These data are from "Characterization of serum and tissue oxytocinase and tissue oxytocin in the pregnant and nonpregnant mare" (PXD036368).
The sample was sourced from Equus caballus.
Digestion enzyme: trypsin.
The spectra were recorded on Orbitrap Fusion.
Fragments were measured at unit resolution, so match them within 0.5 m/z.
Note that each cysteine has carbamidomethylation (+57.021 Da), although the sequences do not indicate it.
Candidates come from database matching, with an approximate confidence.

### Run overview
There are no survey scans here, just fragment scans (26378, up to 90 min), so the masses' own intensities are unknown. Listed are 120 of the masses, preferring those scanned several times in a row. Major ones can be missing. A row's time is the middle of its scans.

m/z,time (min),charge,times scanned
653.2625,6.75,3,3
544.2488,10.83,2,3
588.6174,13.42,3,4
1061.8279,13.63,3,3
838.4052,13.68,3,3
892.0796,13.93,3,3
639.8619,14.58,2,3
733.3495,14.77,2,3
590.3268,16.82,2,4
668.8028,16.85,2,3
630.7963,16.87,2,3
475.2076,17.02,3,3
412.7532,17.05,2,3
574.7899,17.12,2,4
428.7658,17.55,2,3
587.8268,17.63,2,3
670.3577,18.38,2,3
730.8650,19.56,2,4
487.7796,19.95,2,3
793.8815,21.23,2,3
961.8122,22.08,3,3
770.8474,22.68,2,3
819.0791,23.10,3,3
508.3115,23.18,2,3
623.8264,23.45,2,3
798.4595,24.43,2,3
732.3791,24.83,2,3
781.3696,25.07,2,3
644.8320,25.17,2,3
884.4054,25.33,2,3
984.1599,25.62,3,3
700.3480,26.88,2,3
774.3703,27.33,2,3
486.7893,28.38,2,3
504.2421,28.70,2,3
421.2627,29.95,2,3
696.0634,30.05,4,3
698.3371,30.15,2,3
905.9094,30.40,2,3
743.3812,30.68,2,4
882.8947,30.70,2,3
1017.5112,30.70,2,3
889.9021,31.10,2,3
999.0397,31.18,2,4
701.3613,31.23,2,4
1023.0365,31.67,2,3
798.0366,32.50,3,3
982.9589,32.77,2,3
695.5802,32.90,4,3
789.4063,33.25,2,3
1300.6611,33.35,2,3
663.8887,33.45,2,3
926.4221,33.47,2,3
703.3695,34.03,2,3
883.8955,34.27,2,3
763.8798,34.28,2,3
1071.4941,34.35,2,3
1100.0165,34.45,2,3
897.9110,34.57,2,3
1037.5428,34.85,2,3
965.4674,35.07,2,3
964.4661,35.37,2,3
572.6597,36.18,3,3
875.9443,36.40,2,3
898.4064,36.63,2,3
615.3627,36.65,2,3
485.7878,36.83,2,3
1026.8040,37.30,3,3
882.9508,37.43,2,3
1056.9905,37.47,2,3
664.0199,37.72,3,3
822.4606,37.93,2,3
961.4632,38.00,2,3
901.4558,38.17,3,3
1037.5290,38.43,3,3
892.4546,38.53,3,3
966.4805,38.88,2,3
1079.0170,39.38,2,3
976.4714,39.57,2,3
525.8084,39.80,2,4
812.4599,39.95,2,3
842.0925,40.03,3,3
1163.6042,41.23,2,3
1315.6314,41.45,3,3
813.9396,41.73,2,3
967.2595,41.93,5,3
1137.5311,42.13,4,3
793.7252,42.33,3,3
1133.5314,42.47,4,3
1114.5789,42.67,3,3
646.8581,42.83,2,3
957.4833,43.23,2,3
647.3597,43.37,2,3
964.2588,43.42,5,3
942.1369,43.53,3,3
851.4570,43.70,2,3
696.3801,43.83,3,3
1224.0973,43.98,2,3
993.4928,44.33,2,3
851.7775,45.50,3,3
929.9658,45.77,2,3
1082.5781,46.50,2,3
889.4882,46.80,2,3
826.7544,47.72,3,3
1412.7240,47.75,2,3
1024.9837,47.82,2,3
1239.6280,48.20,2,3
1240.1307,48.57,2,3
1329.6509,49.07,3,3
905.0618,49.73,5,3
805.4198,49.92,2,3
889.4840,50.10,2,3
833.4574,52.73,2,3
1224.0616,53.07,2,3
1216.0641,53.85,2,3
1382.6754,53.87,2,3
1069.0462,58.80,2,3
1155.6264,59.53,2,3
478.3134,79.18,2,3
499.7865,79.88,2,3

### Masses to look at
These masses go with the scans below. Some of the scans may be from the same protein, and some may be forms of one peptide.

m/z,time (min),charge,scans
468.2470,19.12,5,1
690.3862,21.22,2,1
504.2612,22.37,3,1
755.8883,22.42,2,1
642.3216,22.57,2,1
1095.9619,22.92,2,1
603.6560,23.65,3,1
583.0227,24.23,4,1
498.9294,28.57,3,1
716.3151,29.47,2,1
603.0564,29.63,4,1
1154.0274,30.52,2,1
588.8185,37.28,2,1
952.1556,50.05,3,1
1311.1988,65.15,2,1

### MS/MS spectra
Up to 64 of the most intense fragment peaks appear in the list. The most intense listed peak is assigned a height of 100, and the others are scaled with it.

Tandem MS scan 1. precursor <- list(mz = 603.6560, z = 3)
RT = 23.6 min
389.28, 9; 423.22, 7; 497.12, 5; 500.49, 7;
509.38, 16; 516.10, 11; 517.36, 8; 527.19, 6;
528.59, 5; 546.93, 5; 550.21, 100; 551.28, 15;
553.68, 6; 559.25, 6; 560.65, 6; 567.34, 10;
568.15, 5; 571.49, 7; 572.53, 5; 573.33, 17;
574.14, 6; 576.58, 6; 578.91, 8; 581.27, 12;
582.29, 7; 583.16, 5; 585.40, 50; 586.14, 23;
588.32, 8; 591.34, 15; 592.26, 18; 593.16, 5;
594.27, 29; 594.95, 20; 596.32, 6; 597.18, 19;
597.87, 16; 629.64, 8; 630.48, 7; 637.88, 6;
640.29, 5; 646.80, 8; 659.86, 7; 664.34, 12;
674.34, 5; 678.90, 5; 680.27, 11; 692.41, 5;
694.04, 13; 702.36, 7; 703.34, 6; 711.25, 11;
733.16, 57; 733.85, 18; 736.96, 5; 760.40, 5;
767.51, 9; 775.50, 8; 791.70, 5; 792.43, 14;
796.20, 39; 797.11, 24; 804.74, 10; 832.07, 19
Ion assignments: 423.22 -> y3, 664.34 -> y5, 792.43 -> y6, 646.80 -> y10(2+), 767.51 -> y12(2+), 389.28 -> b3, 517.36 -> b4, 760.40 -> b6, 509.38 -> b8(2+), 573.33 -> b9(2+), 694.04 -> b11(2+), 775.50 -> b12(2+) or y6-NH3, 832.07 -> b13(2+) or y13-H2O(2+), 597.87 -> prec-H2O(3+)
Likeliest peptide: KFIQDQQEQIQYLK
P(correct): 99%
Alternative assignments: -

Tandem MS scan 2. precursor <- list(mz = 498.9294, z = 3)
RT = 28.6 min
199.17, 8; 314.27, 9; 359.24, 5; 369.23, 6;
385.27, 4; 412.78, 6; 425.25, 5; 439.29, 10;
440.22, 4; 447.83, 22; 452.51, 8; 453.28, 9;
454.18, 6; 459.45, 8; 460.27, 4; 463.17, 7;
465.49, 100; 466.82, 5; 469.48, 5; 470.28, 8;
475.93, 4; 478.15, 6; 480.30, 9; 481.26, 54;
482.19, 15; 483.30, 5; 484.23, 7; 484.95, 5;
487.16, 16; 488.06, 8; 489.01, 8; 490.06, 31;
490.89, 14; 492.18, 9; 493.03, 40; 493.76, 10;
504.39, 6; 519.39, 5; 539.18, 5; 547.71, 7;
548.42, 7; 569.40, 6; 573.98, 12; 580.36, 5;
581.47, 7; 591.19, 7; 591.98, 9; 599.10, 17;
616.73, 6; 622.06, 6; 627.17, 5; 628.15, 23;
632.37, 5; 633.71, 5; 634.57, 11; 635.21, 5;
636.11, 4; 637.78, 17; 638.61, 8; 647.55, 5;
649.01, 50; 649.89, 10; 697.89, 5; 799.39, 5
Ion assignments: 359.24 -> y3, 490.06 -> y4, 447.83 -> y8(2+), 504.39 -> y9(2+), 649.01 -> y12(2+), 465.49 -> y13(3+), 199.17 -> b2, 470.28 -> b5-H2O, 314.27 -> b3 or y5(2+), 493.03 -> prec-H2O(3+)
Likeliest peptide: TPDSSLPGLHMLAR
P(correct): 99%
Alternative assignments: -

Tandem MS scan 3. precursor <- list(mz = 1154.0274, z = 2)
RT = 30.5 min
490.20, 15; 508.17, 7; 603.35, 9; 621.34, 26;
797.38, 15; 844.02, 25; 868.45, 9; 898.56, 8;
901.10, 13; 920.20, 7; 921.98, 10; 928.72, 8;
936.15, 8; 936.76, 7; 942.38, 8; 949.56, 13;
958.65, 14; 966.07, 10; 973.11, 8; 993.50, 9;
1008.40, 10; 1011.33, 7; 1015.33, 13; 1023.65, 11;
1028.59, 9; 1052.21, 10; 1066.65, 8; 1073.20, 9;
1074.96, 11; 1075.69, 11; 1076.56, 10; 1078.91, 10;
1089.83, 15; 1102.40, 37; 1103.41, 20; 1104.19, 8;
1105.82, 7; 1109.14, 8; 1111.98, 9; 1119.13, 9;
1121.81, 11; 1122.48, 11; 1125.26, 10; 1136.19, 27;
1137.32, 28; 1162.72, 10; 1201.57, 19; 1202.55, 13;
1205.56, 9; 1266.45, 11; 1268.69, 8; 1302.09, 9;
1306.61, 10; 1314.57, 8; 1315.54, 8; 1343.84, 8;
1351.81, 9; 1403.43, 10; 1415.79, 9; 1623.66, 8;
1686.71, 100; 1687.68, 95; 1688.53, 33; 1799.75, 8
Ion assignments: 797.38 -> y8, 868.45 -> y9, 1015.33 -> y10, 1102.40 -> y11, 1201.57 -> y12, 1314.57 -> y13, 1415.79 -> y14, 1686.71 -> y17, 844.02 -> y17(2+), 1799.75 -> y18, 936.15 -> y19(2+), 1074.96 -> y21(2+), 508.17 -> b5, 621.34 -> b6, 1205.56 -> b12, 490.20 -> b5-H2O, 603.35 -> b6-H2O, 993.50 -> b10 or y20(2+), 1103.41 -> y11 13C, 1202.55 -> y12 13C, 1315.54 -> y13 13C, 1687.68 -> y17 13C
Likeliest peptide: SAYDALPSSTIVSM[+15.9949]ASCASGSTK
P(correct): 99%
Alternative assignments: -

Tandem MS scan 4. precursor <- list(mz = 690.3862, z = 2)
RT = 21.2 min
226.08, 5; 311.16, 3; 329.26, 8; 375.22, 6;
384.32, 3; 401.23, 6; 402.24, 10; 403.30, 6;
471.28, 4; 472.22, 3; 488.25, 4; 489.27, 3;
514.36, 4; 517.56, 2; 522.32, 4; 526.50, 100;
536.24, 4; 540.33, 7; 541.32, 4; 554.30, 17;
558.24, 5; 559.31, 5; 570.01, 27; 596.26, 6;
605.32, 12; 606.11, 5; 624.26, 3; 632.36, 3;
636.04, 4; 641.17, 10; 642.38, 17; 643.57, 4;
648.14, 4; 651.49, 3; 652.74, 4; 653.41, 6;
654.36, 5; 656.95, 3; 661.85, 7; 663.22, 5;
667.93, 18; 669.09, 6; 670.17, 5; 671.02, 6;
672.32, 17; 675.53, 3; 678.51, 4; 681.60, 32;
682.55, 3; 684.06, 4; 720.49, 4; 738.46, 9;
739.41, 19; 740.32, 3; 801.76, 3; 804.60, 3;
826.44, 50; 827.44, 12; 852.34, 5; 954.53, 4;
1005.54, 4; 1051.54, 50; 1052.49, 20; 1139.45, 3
Ion assignments: 375.22 -> y3, 488.25 -> y4, 642.38 -> y6, 826.44 -> y8, 954.53 -> y9, 1051.54 -> y10, 526.50 -> y10(2+), 570.01 -> y11(2+), 605.32 -> y12(2+), 641.17 -> y13(2+), 329.26 -> b4, 554.30 -> b6, 738.46 -> b8, 1005.54 -> b11, 471.28 -> y4-NH3, 311.16 -> b4-H2O, 536.24 -> b6-H2O, 681.60 -> prec-H2O(2+), 643.57 -> y6 13C, 827.44 -> y8 13C, 1052.49 -> y10 13C
Likeliest peptide: VAASPQPSPGLSLR
P(correct): 99%
Alternative assignments: -

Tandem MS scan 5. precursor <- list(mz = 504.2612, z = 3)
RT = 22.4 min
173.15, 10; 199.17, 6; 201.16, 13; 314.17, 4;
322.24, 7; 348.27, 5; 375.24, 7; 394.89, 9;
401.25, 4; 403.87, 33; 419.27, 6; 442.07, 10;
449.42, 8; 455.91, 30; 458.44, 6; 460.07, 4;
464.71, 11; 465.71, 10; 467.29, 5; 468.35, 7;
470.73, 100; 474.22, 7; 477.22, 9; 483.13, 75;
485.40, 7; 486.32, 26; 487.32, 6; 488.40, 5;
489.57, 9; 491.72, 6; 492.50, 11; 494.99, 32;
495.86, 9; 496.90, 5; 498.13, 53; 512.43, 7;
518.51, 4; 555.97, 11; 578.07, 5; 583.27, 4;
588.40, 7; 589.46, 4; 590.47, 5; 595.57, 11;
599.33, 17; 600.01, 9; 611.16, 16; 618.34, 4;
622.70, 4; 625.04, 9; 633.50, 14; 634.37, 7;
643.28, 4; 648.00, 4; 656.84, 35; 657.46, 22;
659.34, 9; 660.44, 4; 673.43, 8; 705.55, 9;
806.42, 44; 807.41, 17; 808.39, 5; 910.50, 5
Compared with scan 2, this peptide measures about 16.00 Da heavier. Recurring here: that scan's b2. Moved by the same mass, divided by the ion's charge: scan 2's y8(2+) to 455.91, y9(2+) to 512.43, y12(2+) to 656.84, y13(3+) to 470.73.
Ion assignments: 643.28 -> y5, 910.50 -> y8, 455.91 -> y8(2+), 512.43 -> y9(2+), 555.97 -> y10(2+), 599.33 -> y11(2+), 656.84 -> y12(2+), 705.55 -> y13(2+), 470.73 -> y13(3+), 199.17 -> b2, 314.17 -> b3, 401.25 -> b4, 633.50 -> b12(2+), 583.27 -> b6-H2O, 498.13 -> prec-H2O(3+)
Likeliest peptide: TPDSSLPGLHM[+15.9949]LAR
P(correct): 99%
Alternative assignments: -

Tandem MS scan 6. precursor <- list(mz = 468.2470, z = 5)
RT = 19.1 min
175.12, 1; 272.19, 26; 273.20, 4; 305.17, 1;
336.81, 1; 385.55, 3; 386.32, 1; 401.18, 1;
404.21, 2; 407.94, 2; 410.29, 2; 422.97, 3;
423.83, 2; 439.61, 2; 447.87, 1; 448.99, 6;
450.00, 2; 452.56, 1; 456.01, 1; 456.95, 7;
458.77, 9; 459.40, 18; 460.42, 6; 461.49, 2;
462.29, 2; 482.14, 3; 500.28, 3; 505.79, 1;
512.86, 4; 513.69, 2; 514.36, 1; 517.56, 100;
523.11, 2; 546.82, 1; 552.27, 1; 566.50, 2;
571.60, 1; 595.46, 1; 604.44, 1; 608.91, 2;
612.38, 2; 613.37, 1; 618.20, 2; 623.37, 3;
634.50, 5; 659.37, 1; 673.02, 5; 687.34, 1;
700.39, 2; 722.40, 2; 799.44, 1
Ion assignments: 272.19 -> y2, 623.37 -> y5, 500.28 -> b4, 673.02 -> b12(2+)
Likeliest peptide: LDRDSLVHSSPHVALSHVDPR
P(correct): 99%
Alternative assignments: -

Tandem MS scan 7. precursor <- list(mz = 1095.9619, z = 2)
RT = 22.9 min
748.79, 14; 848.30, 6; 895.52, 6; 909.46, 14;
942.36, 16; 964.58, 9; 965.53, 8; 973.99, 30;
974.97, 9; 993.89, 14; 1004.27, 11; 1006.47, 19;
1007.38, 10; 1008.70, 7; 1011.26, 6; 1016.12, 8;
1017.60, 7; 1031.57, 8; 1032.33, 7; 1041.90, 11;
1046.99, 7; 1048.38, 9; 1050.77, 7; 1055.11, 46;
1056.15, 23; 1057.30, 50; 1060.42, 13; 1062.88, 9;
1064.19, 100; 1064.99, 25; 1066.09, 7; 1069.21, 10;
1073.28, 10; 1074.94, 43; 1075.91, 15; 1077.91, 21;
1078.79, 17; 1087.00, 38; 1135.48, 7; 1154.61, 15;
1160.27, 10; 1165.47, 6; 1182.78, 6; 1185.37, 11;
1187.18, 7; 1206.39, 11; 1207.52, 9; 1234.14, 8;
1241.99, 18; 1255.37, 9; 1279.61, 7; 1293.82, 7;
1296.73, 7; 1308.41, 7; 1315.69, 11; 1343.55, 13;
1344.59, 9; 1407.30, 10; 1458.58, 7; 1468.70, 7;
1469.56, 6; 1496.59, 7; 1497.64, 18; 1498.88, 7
Ion assignments: 1006.47 -> y9, 1135.48 -> y10, 1206.39 -> y11, 1343.55 -> y12, 1458.58 -> y13, 973.99 -> y17(2+), 1031.57 -> y18(2+), 848.30 -> b7, 1185.37 -> b10, 1087.00 -> prec-H2O(2+), 1007.38 -> y9 13C, 1207.52 -> y11 13C, 1344.59 -> y12 13C
Likeliest peptide: EDSCQLDHAEGPCLGM[+15.9949]ISR
P(correct): 99%
Alternative assignments: -

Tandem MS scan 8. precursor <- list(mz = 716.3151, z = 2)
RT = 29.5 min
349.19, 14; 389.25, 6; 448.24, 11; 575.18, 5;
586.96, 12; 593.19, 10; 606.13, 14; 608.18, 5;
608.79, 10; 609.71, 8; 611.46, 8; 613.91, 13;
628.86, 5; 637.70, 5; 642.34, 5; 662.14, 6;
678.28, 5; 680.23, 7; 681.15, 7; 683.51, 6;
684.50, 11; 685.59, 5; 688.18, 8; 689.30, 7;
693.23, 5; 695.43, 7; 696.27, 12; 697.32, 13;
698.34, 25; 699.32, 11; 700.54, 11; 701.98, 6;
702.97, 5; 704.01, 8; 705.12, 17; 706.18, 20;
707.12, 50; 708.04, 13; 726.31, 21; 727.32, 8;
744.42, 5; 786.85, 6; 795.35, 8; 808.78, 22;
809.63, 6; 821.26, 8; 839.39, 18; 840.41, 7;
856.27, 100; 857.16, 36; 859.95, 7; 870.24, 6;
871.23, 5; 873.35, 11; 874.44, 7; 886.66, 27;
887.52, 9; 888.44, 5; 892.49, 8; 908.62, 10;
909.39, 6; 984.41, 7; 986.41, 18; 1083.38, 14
Ion assignments: 349.19 -> y3, 448.24 -> y4, 726.31 -> y6, 839.39 -> y7, 986.41 -> y8, 586.96 -> y9(2+), 593.19 -> b5, 706.18 -> b6, 821.26 -> b7, 984.41 -> b8, 1083.38 -> b9, 575.18 -> b5-H2O, 688.18 -> b6-H2O, 678.28 -> a6, 707.12 -> prec-H2O(2+), 727.32 -> y6 13C, 840.41 -> y7 13C
Likeliest peptide: SGDWM[+15.9949]IDYVSSR
P(correct): 99%
Alternative assignments: -

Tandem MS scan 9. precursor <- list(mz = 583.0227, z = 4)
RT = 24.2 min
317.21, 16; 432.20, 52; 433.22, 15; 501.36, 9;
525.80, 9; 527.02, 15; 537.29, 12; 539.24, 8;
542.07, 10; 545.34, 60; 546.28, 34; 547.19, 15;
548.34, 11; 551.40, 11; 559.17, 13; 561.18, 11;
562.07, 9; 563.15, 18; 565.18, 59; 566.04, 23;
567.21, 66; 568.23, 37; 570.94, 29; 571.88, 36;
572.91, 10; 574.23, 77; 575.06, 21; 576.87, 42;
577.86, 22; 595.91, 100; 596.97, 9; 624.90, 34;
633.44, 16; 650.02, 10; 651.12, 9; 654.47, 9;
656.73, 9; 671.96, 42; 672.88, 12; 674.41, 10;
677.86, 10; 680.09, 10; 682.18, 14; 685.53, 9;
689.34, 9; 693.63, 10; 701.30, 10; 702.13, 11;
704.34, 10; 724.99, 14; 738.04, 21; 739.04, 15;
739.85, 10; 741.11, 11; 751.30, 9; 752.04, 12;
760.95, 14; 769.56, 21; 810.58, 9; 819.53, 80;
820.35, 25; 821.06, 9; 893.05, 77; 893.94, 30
Ion assignments: 317.21 -> y3, 432.20 -> y4, 545.34 -> y5, 751.30 -> y13(2+), 738.04 -> b13(2+), 819.53 -> b14(2+), 893.05 -> b15(2+), 595.91 -> b15(3+), 671.96 -> b17(3+), 433.22 -> y4 13C
Likeliest peptide: LDNCHSTPIHVAEYM[+15.9949]LDAAR
P(correct): 99%
Alternative assignments: -

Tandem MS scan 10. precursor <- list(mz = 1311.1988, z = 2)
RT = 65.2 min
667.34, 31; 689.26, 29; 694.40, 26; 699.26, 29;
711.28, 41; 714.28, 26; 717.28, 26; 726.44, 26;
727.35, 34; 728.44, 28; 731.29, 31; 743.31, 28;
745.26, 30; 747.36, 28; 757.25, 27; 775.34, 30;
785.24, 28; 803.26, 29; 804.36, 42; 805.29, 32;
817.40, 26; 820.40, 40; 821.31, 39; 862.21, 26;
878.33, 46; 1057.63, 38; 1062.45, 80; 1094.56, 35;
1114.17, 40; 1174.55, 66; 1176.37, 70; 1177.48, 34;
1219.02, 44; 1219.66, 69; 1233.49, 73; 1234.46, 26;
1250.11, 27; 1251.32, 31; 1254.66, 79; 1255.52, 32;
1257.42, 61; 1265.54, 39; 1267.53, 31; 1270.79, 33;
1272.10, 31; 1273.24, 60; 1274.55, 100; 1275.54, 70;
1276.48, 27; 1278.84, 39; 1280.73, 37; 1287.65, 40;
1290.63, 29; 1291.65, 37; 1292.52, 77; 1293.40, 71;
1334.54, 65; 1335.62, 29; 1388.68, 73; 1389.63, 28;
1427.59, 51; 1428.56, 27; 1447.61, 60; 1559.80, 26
Ion assignments: 689.26 -> y5, 1062.45 -> y8, 1176.37 -> y9, 1233.49 -> y10, 1334.54 -> y11, 1447.61 -> y12, 1057.63 -> y18(2+), 1114.17 -> y19(2+), 1219.02 -> y21(2+), 1254.66 -> y22(2+), 1174.55 -> b11, 1287.65 -> b12, 1388.68 -> b13, 1559.80 -> b15, 1177.48 -> y9 13C, 1234.46 -> y10 13C, 1335.62 -> y11 13C, 1389.63 -> b13 13C
Likeliest peptide: [+42.0106]-AAPLLPLSQQILTGNPLYESYYK
P(correct): 99%
Alternative assignments: -

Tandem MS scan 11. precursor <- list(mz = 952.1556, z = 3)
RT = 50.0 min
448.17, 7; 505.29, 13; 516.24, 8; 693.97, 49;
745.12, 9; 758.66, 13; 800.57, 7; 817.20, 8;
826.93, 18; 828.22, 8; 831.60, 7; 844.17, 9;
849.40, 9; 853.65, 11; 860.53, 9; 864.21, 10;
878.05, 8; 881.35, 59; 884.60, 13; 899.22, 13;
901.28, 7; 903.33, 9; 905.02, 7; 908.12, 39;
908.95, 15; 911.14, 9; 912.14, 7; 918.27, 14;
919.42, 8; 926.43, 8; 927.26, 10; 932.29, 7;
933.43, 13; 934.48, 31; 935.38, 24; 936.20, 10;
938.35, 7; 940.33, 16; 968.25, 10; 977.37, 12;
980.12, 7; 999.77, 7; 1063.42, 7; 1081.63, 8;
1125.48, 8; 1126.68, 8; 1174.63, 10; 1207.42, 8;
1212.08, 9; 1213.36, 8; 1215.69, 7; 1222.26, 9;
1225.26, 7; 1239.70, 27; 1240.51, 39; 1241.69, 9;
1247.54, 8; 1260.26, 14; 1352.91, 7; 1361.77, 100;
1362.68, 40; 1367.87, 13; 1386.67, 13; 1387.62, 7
Ion assignments: no ion series assigned
Likeliest peptide: not identified

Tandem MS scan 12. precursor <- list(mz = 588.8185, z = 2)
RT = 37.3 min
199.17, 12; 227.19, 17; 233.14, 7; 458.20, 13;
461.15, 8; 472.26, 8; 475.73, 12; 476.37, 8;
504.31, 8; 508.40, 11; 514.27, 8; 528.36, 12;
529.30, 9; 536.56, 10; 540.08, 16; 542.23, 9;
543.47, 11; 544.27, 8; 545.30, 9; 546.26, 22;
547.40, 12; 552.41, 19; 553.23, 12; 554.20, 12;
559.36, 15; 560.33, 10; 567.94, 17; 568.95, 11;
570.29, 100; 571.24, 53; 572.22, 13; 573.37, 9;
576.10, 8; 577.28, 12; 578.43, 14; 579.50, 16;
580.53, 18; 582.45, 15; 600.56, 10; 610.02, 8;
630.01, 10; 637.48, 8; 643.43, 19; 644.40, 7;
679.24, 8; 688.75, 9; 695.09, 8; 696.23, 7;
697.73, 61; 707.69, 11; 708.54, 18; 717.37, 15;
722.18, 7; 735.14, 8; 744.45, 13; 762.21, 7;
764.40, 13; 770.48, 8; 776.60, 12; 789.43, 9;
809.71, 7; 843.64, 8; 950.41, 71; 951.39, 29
Ion assignments: 764.40 -> y6, 950.41 -> y7, 475.73 -> y7(2+), 227.19 -> b2, 542.23 -> b4, 770.48 -> b6, 199.17 -> a2, 951.39 -> y7 13C
Likeliest peptide: IIWEDIYPK
P(correct): 90%
Alternative assignments: -

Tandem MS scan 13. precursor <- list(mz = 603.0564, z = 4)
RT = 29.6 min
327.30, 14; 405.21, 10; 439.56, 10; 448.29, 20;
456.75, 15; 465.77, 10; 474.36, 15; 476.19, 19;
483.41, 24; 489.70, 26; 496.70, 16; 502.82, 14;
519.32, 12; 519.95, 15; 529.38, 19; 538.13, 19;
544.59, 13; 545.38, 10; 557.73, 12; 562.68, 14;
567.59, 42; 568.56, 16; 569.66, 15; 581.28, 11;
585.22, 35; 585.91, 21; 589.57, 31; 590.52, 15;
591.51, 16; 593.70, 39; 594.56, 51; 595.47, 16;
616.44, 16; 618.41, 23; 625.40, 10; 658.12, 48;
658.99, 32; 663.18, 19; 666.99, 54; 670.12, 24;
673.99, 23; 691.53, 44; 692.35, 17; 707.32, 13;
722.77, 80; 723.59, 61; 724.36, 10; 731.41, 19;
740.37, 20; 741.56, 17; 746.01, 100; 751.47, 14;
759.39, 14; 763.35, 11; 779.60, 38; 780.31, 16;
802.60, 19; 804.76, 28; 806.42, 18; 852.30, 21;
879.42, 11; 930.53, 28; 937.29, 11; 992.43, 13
Ion assignments: 658.12 -> y11(2+), 722.77 -> y12(2+), 779.60 -> y13(2+), 691.53 -> y18(3+), 746.01 -> y19(3+), 538.13 -> b5, 852.30 -> b8
Likeliest peptide: SSYSLADQLELNPDFSRPNKK
P(correct): 90%
Alternative assignments: -

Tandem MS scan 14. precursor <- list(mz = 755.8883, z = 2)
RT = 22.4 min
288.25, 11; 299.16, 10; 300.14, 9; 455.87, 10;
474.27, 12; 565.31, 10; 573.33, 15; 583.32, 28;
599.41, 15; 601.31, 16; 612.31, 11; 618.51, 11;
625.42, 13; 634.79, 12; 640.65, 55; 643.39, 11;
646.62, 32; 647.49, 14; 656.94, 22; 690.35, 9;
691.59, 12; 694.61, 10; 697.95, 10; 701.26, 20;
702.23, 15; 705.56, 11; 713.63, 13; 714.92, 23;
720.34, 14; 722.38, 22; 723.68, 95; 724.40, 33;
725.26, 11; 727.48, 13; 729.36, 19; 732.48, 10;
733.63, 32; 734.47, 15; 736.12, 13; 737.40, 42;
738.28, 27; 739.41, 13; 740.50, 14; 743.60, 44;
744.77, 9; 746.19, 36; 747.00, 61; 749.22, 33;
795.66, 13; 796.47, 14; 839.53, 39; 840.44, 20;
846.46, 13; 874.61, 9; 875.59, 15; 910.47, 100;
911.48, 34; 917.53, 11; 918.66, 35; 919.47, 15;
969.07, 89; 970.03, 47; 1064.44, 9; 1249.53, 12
Same neutral mass as scan 5, in a different charge state and at about the same time. The peaks in common include that scan's y5, y8, y8(2+), y11(2+), y12(2+) and y13(2+).
Ion assignments: 643.39 -> y5, 910.47 -> y8, 455.87 -> y8(2+), 599.41 -> y11(2+), 656.94 -> y12(2+), 705.56 -> y13(2+), 601.31 -> b6, 625.42 -> y5-H2O, 796.47 -> y7-NH3, 583.32 -> b6-H2O, 737.40 -> b8-H2O, 573.33 -> a6, 747.00 -> prec-H2O(2+), 911.48 -> y8 13C
Likeliest peptide: TPDSSLPGLHM[+15.9949]LAR
P(correct): 90%
Alternative assignments: -

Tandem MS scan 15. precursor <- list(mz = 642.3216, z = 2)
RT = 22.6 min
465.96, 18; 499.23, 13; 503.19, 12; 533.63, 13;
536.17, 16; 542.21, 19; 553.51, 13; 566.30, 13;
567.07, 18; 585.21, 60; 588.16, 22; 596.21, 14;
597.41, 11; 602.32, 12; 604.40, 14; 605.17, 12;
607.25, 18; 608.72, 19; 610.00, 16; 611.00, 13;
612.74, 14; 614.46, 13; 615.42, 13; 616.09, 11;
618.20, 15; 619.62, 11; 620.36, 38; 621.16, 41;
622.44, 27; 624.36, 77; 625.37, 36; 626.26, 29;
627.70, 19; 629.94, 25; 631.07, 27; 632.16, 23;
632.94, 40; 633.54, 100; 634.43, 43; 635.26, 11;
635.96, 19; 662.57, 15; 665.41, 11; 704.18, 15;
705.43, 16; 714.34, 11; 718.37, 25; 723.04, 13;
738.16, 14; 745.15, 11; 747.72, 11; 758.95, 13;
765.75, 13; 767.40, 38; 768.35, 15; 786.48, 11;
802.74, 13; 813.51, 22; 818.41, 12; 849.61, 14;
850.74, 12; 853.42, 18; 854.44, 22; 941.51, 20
Ion assignments: 767.40 -> y6, 854.44 -> y7, 941.51 -> y8, 614.46 -> b7, 499.23 -> b6-H2O, 633.54 -> prec-H2O(2+), 768.35 -> y6 13C
Likeliest peptide: SLAASSPFYGQR
P(correct): 90%
Alternative assignments: -

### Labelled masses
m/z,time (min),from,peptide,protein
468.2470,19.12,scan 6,LDRDSLVHSSPHVALSHVDPR,PTGFRN
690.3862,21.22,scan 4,VAASPQPSPGLSLR,PTGFRN
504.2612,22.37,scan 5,TPDSSLPGLHM[+15.9949]LAR,PTGFRN
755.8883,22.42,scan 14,TPDSSLPGLHM[+15.9949]LAR,PTGFRN
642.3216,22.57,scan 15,SLAASSPFYGQR,MOGS
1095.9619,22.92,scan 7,EDSCQLDHAEGPCLGM[+15.9949]ISR,AMBP
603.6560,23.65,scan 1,KFIQDQQEQIQYLK,RAD50
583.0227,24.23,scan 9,LDNCHSTPIHVAEYM[+15.9949]LDAAR,AGL
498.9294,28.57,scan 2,TPDSSLPGLHMLAR,PTGFRN
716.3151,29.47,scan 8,SGDWM[+15.9949]IDYVSSR,AGL
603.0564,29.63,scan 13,SSYSLADQLELNPDFSRPNKK,AGL
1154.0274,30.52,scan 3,SAYDALPSSTIVSM[+15.9949]ASCASGSTK,AGL
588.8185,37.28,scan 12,IIWEDIYPK,AGL
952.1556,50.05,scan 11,unknown,-
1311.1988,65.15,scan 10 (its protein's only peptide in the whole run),[+42.0106]-AAPLLPLSQQILTGNPLYESYYK,EPS15L1 (rests on one peptide)

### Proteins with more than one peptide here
- Scans 2, 4, 5, 6 and 14: 3 peptides of Prostaglandin F2 receptor negative regulator (PTGFRN, A0A3Q2I8G7). These scans cover residues 279-292 and 452-486 of its 1011 residues.
- Scans 3, 8, 9, 12 and 13: 5 peptides of Glycogen debranching enzyme (AGL, A8BQB4). These scans cover residues 171-191, 287-295, 526-545, 637-659 and 963-974 of its 1533 residues.